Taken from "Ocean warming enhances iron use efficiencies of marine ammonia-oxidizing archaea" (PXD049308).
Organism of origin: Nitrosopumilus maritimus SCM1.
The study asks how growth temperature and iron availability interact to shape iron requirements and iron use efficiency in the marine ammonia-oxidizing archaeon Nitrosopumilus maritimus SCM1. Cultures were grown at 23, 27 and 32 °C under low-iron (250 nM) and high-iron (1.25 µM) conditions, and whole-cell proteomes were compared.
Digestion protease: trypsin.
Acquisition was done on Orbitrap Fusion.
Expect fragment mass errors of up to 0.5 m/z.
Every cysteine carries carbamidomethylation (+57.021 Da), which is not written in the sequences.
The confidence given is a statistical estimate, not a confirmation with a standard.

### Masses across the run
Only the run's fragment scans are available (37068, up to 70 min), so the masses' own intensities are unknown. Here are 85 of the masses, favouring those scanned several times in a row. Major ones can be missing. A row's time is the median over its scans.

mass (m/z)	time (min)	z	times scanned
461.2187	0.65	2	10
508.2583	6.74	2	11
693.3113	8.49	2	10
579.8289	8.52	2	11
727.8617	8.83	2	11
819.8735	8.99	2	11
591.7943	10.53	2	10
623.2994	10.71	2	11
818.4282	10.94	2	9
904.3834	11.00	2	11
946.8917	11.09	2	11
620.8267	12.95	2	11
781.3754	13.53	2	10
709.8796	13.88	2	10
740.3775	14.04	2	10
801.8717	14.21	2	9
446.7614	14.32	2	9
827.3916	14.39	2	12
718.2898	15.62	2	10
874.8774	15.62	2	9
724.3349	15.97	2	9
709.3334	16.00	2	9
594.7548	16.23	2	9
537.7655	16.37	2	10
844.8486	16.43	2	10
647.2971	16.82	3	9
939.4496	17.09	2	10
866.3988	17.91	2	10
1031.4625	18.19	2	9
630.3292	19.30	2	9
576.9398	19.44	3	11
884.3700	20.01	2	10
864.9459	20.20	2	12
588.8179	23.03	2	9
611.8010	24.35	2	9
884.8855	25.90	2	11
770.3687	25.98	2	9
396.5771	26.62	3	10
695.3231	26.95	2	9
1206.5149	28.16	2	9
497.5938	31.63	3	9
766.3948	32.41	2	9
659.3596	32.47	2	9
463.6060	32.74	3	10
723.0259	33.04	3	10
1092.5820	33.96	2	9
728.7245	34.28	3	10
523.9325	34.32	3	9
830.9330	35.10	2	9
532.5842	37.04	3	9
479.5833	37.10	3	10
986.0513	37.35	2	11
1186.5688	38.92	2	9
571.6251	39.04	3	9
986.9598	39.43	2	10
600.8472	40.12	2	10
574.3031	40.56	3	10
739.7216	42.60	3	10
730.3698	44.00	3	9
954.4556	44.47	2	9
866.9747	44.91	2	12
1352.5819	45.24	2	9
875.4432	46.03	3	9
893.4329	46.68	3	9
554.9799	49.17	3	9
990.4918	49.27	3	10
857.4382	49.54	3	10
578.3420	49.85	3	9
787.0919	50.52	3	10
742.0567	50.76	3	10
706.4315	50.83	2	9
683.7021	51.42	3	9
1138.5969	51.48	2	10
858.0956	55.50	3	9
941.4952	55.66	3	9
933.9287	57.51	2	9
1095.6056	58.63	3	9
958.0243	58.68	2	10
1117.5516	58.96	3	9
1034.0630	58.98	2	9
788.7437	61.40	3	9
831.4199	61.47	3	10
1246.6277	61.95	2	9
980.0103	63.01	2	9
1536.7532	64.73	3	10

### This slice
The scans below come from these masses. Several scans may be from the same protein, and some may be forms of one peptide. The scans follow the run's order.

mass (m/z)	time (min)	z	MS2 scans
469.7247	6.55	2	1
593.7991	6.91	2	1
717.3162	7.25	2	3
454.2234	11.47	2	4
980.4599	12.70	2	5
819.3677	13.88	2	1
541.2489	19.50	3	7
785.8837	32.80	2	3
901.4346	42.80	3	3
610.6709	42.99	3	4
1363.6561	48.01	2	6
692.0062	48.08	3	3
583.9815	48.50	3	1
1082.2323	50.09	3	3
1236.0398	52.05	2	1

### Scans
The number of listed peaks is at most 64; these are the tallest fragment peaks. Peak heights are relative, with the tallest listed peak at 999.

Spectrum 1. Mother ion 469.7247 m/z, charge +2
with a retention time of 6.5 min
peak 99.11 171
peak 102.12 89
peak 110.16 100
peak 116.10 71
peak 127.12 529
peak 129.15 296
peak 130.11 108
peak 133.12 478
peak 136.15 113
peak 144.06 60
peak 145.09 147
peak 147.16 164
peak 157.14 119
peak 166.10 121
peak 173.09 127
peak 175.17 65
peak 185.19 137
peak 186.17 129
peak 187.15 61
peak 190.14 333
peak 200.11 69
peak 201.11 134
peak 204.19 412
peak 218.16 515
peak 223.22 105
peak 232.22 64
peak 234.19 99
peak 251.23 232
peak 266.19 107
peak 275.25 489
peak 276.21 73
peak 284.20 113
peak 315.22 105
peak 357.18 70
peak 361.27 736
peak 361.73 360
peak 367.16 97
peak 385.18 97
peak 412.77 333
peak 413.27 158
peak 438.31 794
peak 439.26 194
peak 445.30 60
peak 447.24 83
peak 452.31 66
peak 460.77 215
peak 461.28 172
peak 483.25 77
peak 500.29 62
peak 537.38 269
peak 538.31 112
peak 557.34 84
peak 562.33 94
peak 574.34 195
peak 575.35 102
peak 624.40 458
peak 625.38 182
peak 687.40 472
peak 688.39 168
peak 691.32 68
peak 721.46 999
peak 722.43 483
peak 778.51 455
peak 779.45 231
Explained peaks:
147.16,y1
204.19,y2
275.25,y3
438.31,y4
537.38,y5
624.40,y6
721.46,y7
361.27,y7^2+
778.51,y8
218.16,b2
315.22,b3
129.15,y1-H2O
200.11,b2-H2O
483.25,b5-H2O
133.12,a1
190.14,a2
460.77,precursor-H2O^2+
136.15,imm. Y
439.26,y4 isotope
538.31,y5 isotope
625.38,y6 isotope
722.43,y7 isotope
779.45,y8 isotope
Leading candidate: CGPSVYAGK (near certain, 99%)
Protein: Beta-lactamase domain protein (Nmar_1358, A9A2L5)

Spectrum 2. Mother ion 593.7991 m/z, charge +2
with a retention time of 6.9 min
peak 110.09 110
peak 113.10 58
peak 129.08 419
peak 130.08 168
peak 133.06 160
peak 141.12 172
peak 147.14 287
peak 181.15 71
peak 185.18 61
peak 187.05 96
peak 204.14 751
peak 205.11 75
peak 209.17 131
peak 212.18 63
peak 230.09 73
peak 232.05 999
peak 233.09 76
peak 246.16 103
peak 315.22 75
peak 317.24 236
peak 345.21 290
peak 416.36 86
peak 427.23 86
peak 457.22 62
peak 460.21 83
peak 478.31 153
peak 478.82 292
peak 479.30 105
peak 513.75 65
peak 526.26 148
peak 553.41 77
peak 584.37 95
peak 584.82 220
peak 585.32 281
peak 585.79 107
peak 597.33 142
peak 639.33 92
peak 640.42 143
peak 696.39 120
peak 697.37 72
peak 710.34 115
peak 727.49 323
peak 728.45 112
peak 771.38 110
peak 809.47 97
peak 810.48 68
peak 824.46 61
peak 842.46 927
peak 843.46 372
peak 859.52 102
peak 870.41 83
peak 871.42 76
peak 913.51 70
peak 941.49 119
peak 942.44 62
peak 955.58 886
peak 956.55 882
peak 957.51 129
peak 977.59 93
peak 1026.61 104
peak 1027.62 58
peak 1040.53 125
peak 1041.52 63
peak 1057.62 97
Explained peaks:
147.14,y1
246.16,y2
416.36,y4
553.41,y5
640.42,y6
727.49,y7
842.46,y8
955.58,y9
478.31,y9^2+
1026.61,y10
513.75,y10^2+
232.05,b2
345.21,b3
460.21,b4
771.38,b7
870.41,b8
941.49,b9
1040.53,b10
129.08,y1-H2O
824.46,y8-H2O
133.06,a1
204.14,a2
913.51,a9
317.24,y3 or a3
584.82,precursor-H2O^2+
110.09,imm. H
728.45,y7 isotope
843.46,y8 isotope
942.44,b9 isotope
1027.62,y10 isotope
1041.52,b10 isotope
Leading candidate: CAIDSSHVAVK (near certain, 99%)
Protein: Beta-lactamase domain protein (Nmar_1358, A9A2L5)

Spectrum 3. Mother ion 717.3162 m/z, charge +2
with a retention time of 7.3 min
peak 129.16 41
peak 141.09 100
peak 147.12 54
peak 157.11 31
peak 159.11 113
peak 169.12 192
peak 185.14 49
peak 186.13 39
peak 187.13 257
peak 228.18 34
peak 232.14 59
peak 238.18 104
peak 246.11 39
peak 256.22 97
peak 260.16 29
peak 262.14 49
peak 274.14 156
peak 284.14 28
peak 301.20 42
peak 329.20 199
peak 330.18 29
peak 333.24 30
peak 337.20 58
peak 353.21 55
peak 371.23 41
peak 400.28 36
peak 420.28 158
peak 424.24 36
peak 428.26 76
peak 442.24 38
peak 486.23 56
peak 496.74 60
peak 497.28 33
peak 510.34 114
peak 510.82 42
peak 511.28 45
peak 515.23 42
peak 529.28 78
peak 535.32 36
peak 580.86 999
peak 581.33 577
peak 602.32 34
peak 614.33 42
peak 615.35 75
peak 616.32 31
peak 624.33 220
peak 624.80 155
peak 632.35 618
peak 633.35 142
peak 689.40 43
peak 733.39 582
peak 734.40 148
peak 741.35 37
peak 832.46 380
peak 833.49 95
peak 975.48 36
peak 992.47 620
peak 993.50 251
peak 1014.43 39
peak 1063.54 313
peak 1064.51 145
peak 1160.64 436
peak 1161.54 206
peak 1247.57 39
Explained peaks:
147.12,y1
262.14,y2
333.24,y3
420.28,y4
535.32,y5
632.35,y6
733.39,y7
832.46,y8
992.47,y9
496.74,y9^2+
1063.54,y10
1160.64,y11
580.86,y11^2+
1247.57,y12
624.33,y12^2+
187.13,b2
274.14,b3
371.23,b4
442.24,b5
602.32,b6
1014.43,b10
129.16,y1-H2O
614.33,y6-H2O
975.48,y9-NH3
169.12,b2-H2O
256.22,b3-H2O
353.21,b4-H2O
424.24,b5-H2O
159.11,a2
246.11,a3
633.35,y6 isotope
734.40,y7 isotope
833.49,y8 isotope
993.50,y9 isotope
1064.51,y10 isotope
1161.54,y11 isotope
Leading candidate: DASPACVTPDSADK (near certain, 99%)
Protein: Beta-lactamase domain protein (Nmar_1358, A9A2L5)

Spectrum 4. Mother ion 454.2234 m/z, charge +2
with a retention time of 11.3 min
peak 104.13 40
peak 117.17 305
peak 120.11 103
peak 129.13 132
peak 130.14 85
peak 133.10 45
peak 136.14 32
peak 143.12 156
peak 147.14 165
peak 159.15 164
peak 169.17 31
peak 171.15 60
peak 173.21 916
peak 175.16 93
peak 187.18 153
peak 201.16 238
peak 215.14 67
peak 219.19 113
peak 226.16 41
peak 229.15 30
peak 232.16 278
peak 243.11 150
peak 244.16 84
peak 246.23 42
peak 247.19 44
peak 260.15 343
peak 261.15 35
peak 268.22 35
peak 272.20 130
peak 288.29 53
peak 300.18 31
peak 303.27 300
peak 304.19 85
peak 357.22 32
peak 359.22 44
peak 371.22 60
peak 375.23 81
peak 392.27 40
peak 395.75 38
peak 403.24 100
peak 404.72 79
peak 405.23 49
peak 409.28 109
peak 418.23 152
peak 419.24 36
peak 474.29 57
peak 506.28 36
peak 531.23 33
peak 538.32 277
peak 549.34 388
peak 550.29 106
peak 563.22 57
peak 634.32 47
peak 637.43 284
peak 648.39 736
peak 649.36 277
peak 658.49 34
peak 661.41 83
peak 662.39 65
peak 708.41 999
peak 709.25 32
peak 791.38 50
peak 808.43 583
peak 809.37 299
Explained peaks:
147.14,y1
246.23,y2
303.27,y3
418.23,y4
549.34,y5
648.39,y6
808.43,y7
404.72,y7^2+
260.15,b2
359.22,b3
129.13,y1-H2O
229.15,y2-NH3
531.23,y5-H2O
791.38,y7-NH3
232.16,a2
634.32,a6
104.13,imm. M
419.24,y4 isotope
550.29,y5 isotope
649.36,y6 isotope
809.37,y7 isotope
Leading candidate: VCVMDGVK (near certain, 99%)
Protein: Beta-lactamase domain protein (Nmar_1358, A9A2L5)

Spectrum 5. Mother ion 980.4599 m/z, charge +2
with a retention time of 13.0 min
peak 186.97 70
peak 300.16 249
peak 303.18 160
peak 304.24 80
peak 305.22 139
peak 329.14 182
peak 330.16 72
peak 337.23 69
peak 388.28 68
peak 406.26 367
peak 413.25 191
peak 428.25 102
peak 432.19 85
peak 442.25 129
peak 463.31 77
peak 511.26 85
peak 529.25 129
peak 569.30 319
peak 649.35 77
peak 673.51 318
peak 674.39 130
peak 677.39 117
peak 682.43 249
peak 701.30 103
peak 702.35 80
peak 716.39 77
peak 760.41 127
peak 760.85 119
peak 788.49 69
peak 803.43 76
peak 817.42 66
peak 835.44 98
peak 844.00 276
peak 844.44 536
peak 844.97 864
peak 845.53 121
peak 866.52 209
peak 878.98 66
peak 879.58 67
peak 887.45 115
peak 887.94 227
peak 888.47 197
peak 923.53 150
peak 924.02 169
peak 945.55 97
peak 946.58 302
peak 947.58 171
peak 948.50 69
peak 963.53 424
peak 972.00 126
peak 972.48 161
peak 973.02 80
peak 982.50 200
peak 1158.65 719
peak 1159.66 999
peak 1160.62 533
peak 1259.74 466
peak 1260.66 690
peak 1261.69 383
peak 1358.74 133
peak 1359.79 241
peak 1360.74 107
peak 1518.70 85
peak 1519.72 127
Compared with scan 3, the neutral mass is about 526.29 Da heavier. The peaks in common include that scan's b2 and b5. Moved by the same mass: that scan's y1 to 673.51 (y5 here), y2 to 788.49 (y6 here), y4 to 946.58 (y8 here), y6 to 1158.65 (y10 here), y7 to 1259.74 (y11 here).
Explained peaks:
303.18,y2
432.19,y3
673.51,y5
788.49,y6
946.58,y8
1158.65,y10
1259.74,y11
1358.74,y12
1518.70,y13
844.00,y15^2+
887.45,y16^2+
186.97,b2
442.25,b5
701.30,b7
674.39,y5 isotope
947.58,y8 isotope
Leading candidate: DASPACVTPDSADKLEQR (near certain, 99%)
Protein: Beta-lactamase domain protein (Nmar_1358, A9A2L5)

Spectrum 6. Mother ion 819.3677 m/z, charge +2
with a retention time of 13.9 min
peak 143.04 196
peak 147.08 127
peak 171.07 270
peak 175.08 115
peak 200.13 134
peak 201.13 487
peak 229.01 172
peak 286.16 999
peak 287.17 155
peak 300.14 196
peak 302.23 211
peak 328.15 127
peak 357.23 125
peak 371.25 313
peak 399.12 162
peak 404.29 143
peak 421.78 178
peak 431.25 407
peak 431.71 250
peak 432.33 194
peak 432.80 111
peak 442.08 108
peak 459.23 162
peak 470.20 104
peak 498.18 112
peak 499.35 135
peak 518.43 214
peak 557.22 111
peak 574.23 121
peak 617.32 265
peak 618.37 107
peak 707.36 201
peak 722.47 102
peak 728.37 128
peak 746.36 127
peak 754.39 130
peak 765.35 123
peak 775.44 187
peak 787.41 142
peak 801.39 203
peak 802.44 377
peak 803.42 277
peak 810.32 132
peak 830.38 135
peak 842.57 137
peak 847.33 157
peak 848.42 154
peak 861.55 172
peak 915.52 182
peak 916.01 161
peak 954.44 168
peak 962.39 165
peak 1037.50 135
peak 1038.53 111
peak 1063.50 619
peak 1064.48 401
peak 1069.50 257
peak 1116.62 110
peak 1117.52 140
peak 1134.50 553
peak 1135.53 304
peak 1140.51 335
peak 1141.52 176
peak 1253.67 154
Explained peaks:
175.08,y1
802.44,y6
1117.52,y9
810.32,precursor-H2O^2+
Leading candidate: VGCM[Oxidation]GEVSPYHVMR (very likely, 90%)
Protein: Serine--pyruvate transaminase (Nmar_1731, A9A2V0)

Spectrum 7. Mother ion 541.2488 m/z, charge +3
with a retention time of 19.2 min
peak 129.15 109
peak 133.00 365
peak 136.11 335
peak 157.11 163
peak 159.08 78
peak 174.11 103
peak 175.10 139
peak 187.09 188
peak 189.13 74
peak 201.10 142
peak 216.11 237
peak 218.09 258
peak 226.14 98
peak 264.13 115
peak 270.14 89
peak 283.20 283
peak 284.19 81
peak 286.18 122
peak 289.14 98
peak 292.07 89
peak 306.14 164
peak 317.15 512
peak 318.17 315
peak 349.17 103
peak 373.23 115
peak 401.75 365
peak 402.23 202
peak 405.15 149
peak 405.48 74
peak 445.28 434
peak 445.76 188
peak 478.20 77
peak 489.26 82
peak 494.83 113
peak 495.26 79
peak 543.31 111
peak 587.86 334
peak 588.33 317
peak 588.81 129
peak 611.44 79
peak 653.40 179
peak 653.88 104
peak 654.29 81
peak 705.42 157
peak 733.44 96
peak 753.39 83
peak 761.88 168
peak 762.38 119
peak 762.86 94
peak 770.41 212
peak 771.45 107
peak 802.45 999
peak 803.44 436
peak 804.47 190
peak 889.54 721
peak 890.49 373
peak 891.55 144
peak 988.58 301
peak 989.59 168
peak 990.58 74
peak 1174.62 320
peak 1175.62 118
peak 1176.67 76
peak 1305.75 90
Explained peaks:
175.10,y1
306.14,y2
405.15,y3
705.42,y5
802.45,y6
889.54,y7
445.28,y7^2+
988.58,y8
494.83,y8^2+
373.23,y9^3+
1174.62,y10
587.86,y10^2+
1305.75,y11
653.40,y11^2+
761.88,y13^2+
157.11,b2
317.15,b3
159.08,b3^2+
129.15,a2
289.14,a3 or y2-NH3
401.75,b8-H2O^2+ or y6^2+
733.44,b7 or y12^2+
136.11,imm. Y
803.44,y6 isotope
890.49,y7 isotope
989.59,y8 isotope
1175.62,y10 isotope
Leading candidate: VGCMGEVSPYHVMR (near certain, 99%)
Protein: Serine--pyruvate transaminase (Nmar_1731, A9A2V0)

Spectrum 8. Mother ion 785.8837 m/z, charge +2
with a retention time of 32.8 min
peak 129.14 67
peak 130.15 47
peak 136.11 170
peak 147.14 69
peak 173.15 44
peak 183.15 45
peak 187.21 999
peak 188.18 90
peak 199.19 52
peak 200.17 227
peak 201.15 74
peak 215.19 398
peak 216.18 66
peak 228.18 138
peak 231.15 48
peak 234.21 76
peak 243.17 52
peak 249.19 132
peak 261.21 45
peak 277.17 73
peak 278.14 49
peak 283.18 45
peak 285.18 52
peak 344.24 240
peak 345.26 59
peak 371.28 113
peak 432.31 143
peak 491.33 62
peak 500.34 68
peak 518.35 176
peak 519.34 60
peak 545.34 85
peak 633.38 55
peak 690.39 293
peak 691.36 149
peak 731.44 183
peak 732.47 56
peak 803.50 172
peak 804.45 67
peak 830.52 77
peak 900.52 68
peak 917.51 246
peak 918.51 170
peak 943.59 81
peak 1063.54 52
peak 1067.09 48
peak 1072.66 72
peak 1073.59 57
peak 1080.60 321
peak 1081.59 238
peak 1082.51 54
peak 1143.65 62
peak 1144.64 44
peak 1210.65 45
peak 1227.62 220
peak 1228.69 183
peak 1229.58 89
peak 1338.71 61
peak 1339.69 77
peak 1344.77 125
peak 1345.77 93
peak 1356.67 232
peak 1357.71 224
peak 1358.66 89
Explained peaks:
147.14,y1
234.21,y2
371.28,y3
518.35,y4
633.38,y5
690.39,y6
803.50,y7
917.51,y8
1080.60,y9
1227.62,y10
1356.67,y11
215.19,b2
344.24,b3
491.33,b4
129.14,y1-H2O
500.34,y4-H2O
900.52,y8-NH3
1063.54,y9-NH3
1210.65,y10-NH3
1338.71,y11-H2O
1339.69,y11-NH3
187.21,a2
136.11,imm. Y
519.34,y4 isotope
691.36,y6 isotope
804.45,y7 isotope
918.51,y8 isotope
1081.59,y9 isotope
1228.69,y10 isotope
1357.71,y11 isotope
Leading candidate: TIEFYNLGDFHSK (near certain, 99%)
Protein: Beta-lactamase domain protein (Nmar_1358, A9A2L5)

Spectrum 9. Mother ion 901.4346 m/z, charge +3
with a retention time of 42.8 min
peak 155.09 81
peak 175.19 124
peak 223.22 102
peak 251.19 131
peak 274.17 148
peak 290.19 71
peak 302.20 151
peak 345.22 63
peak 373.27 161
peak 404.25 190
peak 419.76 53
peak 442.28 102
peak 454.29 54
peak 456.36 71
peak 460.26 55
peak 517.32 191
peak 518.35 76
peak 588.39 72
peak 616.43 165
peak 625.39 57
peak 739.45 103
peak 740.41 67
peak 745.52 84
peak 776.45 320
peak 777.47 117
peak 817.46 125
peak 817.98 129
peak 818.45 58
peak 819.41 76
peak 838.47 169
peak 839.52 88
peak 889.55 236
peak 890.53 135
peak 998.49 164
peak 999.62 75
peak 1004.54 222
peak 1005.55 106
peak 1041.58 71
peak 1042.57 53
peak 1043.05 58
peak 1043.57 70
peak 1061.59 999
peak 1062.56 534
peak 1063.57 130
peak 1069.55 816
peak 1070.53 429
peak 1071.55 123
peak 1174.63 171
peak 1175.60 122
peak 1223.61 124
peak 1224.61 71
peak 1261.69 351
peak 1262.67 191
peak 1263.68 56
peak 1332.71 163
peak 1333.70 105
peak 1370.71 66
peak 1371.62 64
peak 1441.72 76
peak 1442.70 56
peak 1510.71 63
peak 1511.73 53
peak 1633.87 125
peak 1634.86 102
Explained peaks:
175.19,y1
290.19,y2
404.25,y3
517.32,y4
616.43,y5
776.45,y6
889.55,y7
1004.54,y8
1061.59,y9
1174.63,y10
1261.69,y11
1332.71,y12
1633.87,y15
817.46,y15^2+
251.19,b2
625.39,b5
739.45,b6
838.47,b7
419.76,b7^2+
998.49,b8
1069.55,b9
1223.61,b11
1370.71,b12
1441.72,b13
1043.57,y9-H2O
1510.71,b14-H2O
223.22,a2
1041.58,a9
518.35,y4 isotope
777.47,y6 isotope
839.52,b7 isotope
890.53,y7 isotope
999.62,b8 isotope
1005.55,y8 isotope
1062.56,y9 isotope
1070.53,b9 isotope
1175.60,y10 isotope
1224.61,b11 isotope
1262.67,y11 isotope
1333.70,y12 isotope
1371.62,b12 isotope
1442.70,b13 isotope
1634.86,y15 isotope
Leading candidate: HIPYNNVCAPGFASLGDLCVLNDR (near certain, 99%)
Protein: Beta-lactamase domain protein (Nmar_1358, A9A2L5)

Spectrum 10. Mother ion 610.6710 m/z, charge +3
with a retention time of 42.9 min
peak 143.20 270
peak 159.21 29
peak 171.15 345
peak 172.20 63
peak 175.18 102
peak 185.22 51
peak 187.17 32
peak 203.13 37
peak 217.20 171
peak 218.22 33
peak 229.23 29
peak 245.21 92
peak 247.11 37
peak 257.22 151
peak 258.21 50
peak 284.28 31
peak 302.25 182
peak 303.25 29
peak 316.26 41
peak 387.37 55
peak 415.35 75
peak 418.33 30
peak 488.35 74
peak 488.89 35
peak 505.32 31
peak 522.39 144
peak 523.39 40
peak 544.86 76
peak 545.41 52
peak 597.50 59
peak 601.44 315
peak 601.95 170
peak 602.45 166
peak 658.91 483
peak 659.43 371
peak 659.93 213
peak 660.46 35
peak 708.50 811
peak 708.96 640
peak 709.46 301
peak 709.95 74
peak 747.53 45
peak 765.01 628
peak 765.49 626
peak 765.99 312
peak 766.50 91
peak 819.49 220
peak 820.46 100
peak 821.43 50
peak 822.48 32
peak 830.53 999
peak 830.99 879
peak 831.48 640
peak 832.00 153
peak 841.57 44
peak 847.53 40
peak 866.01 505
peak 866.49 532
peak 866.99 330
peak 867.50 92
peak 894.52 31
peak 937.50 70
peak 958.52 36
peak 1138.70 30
Explained peaks:
175.18,y1
522.39,y4
819.49,y7
488.35,y8^2+
544.86,y9^2+
601.44,y10^2+
658.91,y11^2+
708.50,y12^2+
765.01,y13^2+
830.53,y14^2+
866.01,y15^2+
171.15,b2
302.25,b3
415.35,b4
418.33,y3-NH3
505.32,y4-NH3
958.52,y8-NH3
284.28,b3-H2O
143.20,a2
523.39,y4 isotope
820.46,y7 isotope
Leading candidate: VAMLVDLLRPAESPYR (near certain, 99%)
Protein: Beta-lactamase domain protein (Nmar_1358, A9A2L5)

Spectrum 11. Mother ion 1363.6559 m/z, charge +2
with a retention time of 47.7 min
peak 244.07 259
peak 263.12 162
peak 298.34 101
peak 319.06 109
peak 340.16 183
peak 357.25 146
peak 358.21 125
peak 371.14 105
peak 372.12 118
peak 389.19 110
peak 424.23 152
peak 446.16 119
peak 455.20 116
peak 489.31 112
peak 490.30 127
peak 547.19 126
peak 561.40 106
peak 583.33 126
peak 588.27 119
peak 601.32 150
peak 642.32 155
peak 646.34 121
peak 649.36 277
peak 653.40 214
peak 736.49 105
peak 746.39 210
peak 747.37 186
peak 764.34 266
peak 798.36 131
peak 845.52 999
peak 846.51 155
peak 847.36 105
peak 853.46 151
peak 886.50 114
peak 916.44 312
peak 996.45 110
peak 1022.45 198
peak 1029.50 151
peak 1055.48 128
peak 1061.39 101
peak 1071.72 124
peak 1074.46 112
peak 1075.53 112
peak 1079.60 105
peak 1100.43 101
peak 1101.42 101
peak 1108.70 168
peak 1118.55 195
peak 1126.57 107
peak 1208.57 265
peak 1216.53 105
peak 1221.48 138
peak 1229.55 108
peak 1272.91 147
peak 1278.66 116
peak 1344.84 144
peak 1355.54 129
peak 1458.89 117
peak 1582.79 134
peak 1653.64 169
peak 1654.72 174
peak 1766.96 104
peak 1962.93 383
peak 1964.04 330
Explained peaks:
319.06,y3
489.31,y5
649.36,y6
845.52,y8
916.44,y9
1079.60,y10
1208.57,y11
1582.79,y14
1653.64,y15
1766.96,y16
1962.93,y18
244.07,b2
372.12,b3
601.32,b5
764.34,b6
1118.55,y20-H2O^2+
455.20,b4-H2O
583.33,b5-H2O
746.39,b6-H2O
1055.48,b9-H2O
1126.57,b10-H2O
846.51,y8 isotope
1654.72,y15 isotope
1964.04,y18 isotope
Leading candidate: GWQTQYPVIACTLEYAPVCGIDGK (near certain, 99%)
Protein: Beta-lactamase domain protein (Nmar_1358, A9A2L5)

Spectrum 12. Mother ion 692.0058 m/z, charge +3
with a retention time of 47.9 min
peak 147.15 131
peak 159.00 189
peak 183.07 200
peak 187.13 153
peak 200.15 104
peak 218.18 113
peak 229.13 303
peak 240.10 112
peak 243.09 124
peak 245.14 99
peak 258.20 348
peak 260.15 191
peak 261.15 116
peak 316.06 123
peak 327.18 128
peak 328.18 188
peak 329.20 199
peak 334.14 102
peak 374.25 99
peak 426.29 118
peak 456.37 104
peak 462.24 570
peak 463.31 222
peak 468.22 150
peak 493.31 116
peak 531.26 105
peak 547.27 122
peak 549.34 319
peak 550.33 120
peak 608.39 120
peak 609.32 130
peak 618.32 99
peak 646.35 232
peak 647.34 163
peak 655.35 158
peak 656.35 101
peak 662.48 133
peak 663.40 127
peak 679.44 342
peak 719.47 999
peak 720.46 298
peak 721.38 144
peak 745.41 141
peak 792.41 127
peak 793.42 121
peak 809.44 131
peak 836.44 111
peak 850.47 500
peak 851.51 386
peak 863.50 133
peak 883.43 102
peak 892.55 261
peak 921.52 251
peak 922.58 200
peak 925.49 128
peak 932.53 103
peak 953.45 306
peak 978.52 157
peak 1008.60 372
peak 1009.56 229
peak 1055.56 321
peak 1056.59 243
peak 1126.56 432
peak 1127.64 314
Explained peaks:
147.15,y1
218.18,y2
549.34,y5
662.48,y6
719.47,y7
850.47,y8
921.52,y9
1008.60,y10
260.15,b2
646.35,b6
809.44,b7
953.45,b9
200.15,y2-H2O
329.20,b3-H2O
618.32,a6
925.49,a9
462.24,b4 or y4
550.33,y5 isotope
720.46,y7 isotope
1009.56,y10 isotope
Leading candidate: VCSDALYSGLSAMGLSPFAK (near certain, 99%)
Protein: Serine--pyruvate transaminase (Nmar_1731, A9A2V0)

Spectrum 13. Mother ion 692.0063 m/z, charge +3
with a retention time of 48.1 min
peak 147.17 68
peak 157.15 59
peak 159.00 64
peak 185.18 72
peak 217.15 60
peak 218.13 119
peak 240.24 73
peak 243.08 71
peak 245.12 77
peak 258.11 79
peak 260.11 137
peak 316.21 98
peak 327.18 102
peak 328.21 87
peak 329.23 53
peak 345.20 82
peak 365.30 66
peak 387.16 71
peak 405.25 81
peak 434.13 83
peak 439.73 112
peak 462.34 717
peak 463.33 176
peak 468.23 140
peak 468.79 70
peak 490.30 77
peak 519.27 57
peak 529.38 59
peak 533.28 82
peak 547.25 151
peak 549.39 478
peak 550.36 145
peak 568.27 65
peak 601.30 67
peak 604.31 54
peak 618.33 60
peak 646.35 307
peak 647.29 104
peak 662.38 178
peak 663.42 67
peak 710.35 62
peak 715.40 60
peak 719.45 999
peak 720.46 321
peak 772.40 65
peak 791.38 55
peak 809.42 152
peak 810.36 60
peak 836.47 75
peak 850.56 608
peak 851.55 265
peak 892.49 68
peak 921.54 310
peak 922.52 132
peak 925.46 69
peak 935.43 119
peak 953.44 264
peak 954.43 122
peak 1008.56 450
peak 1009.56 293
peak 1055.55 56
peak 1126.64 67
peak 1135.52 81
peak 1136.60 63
Same precursor as scan 12 and at about the same time. Recurring here: scan 12's y1, y2, y5, y6, y7, y8, y9 and y10.
Explained peaks:
147.17,y1
218.13,y2
365.30,y3
462.34,y4
549.39,y5
662.38,y6
719.45,y7
850.56,y8
921.54,y9
1008.56,y10
260.11,b2
533.28,b5
646.35,b6
809.42,b7
405.25,b7^2+
953.44,b9
791.38,b7-H2O
935.43,b9-H2O
1135.52,b11-H2O
568.27,b11-H2O^2+
434.13,a4
618.33,a6
925.46,a9
463.33,y4 isotope
550.36,y5 isotope
647.29,b6 isotope
663.42,y6 isotope
720.46,y7 isotope
810.36,b7 isotope
851.55,y8 isotope
922.52,y9 isotope
954.43,b9 isotope
1009.56,y10 isotope
1136.60,b11-H2O isotope
Leading candidate: VCSDALYSGLSAMGLSPFAK (near certain, 99%)
Protein: Serine--pyruvate transaminase (Nmar_1731, A9A2V0)

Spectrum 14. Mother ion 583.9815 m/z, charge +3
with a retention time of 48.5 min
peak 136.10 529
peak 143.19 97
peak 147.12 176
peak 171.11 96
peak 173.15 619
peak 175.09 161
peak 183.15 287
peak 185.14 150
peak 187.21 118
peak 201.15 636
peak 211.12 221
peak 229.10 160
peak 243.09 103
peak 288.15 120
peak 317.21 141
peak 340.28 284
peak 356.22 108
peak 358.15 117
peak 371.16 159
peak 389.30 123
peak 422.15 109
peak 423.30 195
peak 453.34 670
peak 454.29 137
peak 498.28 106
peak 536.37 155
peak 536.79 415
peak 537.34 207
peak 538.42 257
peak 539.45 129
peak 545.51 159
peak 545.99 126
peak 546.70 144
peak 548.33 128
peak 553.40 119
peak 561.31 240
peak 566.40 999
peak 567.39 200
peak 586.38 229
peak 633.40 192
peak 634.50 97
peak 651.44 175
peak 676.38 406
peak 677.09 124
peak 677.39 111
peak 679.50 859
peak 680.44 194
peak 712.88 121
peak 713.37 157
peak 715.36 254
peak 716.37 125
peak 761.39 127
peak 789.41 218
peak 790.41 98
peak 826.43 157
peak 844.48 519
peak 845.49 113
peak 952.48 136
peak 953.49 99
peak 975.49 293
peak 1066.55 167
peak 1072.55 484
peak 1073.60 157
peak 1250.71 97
Explained peaks:
147.12,y1
561.31,y5
676.38,y6
789.41,y7
952.48,y8
1066.55,y9
1250.71,y11
201.15,b2
288.15,b3
183.15,b2-H2O
553.40,b6-H2O
586.38,b11-H2O^2+
173.15,a2
136.10,imm. Y
790.41,y7 isotope
953.49,y8 isotope
Leading candidate: SISIVALNYLDGLEDK (near certain, 99%)
Protein: Serine--pyruvate transaminase (Nmar_1731, A9A2V0)

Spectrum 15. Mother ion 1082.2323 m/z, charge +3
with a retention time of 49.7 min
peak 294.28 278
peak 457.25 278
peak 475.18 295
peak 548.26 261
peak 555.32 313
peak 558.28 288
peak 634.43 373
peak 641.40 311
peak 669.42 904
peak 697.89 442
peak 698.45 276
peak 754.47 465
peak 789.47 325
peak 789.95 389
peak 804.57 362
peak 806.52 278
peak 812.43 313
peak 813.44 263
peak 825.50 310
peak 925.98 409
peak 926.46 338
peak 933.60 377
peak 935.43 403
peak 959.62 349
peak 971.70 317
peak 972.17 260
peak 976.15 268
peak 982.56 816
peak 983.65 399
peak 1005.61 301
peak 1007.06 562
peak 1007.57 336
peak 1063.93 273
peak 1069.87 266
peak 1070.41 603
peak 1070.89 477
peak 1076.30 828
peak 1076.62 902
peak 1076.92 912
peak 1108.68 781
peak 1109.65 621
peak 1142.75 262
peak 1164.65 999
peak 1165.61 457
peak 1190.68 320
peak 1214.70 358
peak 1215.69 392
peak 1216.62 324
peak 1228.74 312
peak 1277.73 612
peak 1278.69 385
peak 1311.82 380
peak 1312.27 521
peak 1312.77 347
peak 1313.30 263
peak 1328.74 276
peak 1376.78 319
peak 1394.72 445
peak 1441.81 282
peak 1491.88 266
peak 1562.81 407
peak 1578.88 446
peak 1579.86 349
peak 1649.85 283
Explained peaks:
294.28,y2
634.43,y5
804.57,y7
933.60,y8
1164.65,y10
1277.73,y11
1376.78,y12
1491.88,y13
1578.88,y14
1649.85,y15
825.50,y15^2+
1007.57,y28^3+
935.43,b18^2+
1076.62,precursor-H2O^3+
1165.61,y10 isotope
1278.69,y11 isotope
1579.86,y14 isotope
Leading candidate: QPYLRPTQQGNAGIAASDVICAEGLNLIFK (very likely, 90%)
Protein: Beta-lactamase domain protein (Nmar_1358, A9A2L5)

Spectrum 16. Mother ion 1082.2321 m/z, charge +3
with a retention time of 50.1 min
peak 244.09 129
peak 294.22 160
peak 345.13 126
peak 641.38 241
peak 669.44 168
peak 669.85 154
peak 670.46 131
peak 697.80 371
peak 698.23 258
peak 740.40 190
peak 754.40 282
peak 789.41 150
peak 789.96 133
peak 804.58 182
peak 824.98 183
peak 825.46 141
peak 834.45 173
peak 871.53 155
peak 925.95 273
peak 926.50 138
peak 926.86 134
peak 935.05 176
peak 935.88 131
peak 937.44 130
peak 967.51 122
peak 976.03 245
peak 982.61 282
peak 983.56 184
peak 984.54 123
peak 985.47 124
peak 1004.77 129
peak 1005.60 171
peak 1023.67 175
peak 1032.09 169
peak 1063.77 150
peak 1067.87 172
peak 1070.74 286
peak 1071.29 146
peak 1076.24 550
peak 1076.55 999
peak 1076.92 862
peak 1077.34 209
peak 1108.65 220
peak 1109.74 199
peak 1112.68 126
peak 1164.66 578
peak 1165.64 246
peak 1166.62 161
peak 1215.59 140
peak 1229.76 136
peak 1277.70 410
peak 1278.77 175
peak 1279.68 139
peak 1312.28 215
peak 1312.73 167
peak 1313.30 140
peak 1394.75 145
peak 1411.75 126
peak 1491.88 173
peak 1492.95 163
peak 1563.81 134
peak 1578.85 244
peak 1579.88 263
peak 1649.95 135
Same precursor as scan 15 and at about the same time. Shared peaks include that scan's b18^2+, y2, y7, y10, y11, y13, y14 and y15.
Explained peaks:
294.22,y2
804.58,y7
1004.77,y9
1164.66,y10
1277.70,y11
1491.88,y13
1578.85,y14
1649.95,y15
1112.68,b9
1411.75,b13
935.05,b18^2+
641.38,b5-NH3
967.51,b8-NH3
1394.75,b13-NH3
925.95,b18-H2O^2+
1032.09,b20-H2O^2+
1076.55,precursor-H2O^3+
1165.64,y10 isotope
1278.77,y11 isotope
1492.95,y13 isotope
1579.88,y14 isotope
Leading candidate: QPYLRPTQQGNAGIAASDVICAEGLNLIFK (very likely, 90%)
Protein: Beta-lactamase domain protein (Nmar_1358, A9A2L5)

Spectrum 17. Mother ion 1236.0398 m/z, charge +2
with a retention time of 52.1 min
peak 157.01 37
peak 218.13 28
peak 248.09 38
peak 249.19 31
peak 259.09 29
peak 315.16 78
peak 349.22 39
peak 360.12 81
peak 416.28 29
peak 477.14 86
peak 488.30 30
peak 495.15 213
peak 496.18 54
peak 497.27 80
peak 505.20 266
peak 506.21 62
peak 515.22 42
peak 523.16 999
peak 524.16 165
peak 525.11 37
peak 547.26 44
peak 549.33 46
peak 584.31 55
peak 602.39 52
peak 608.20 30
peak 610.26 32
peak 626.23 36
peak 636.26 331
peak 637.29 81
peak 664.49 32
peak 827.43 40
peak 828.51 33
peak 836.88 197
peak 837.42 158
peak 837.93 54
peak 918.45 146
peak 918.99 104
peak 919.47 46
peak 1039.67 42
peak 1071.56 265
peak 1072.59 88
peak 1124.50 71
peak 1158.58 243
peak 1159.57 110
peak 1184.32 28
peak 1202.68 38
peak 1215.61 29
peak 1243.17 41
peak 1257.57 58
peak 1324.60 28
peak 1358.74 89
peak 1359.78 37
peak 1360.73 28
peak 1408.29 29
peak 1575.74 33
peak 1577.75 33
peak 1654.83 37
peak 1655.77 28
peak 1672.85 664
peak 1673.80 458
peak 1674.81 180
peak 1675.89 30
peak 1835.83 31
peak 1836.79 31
Explained peaks:
248.09,y2
584.31,b6
636.26,y5-NH3
495.15,b5-H2O
637.29,y5-NH3 isotope
Leading candidate: LGNLDAFMDDHCNAMIEYLTQ (toss-up, 60%)
Protein: Beta-lactamase domain protein (Nmar_1358, A9A2L5), if the peptide is right

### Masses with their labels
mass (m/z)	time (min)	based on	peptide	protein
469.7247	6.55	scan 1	CGPSVYAGK	Beta-lactamase domain protein (A9A2L5)
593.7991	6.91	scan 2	CAIDSSHVAVK	Beta-lactamase domain protein (A9A2L5)
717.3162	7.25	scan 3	DASPACVTPDSADK	Beta-lactamase domain protein (A9A2L5)
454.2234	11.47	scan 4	VCVMDGVK	Beta-lactamase domain protein (A9A2L5)
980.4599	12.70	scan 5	DASPACVTPDSADKLEQR	Beta-lactamase domain protein (A9A2L5)
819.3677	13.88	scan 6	VGCM[Oxidation]GEVSPYHVMR	Serine--pyruvate transaminase (A9A2V0)
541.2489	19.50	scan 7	VGCMGEVSPYHVMR	Serine--pyruvate transaminase (A9A2V0)
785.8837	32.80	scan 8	TIEFYNLGDFHSK	Beta-lactamase domain protein (A9A2L5)
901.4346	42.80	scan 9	HIPYNNVCAPGFASLGDLCVLNDR	Beta-lactamase domain protein (A9A2L5)
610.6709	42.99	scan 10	VAMLVDLLRPAESPYR	Beta-lactamase domain protein (A9A2L5)
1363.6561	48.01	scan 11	GWQTQYPVIACTLEYAPVCGIDGK	Beta-lactamase domain protein (A9A2L5)
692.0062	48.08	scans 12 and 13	VCSDALYSGLSAMGLSPFAK	Serine--pyruvate transaminase (A9A2V0)
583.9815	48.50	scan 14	SISIVALNYLDGLEDK	Serine--pyruvate transaminase (A9A2V0)
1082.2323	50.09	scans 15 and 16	QPYLRPTQQGNAGIAASDVICAEGLNLIFK	Beta-lactamase domain protein (A9A2L5)
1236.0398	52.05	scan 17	LGNLDAFMDDHCNAMIEYLTQ (uncertain)	Beta-lactamase domain protein (A9A2L5), if the peptide is right

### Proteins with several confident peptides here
- Scans 1, 2, 3, 4, 5, 8, 9, 10, 11, 15 and 16: 10 peptides of Beta-lactamase domain protein (Nmar_1358, A9A2L5). These scans cover residues 57-127, 130-171, 177-187, 339-351 and 363-378 of its 479 residues. Scan 17 may belong here too.
- Scans 6, 7, 12, 13 and 14: 3 peptides of Serine--pyruvate transaminase (Nmar_1731, A9A2V0). These scans cover residues 269-288, 293-308 and 336-349 of its 381 residues.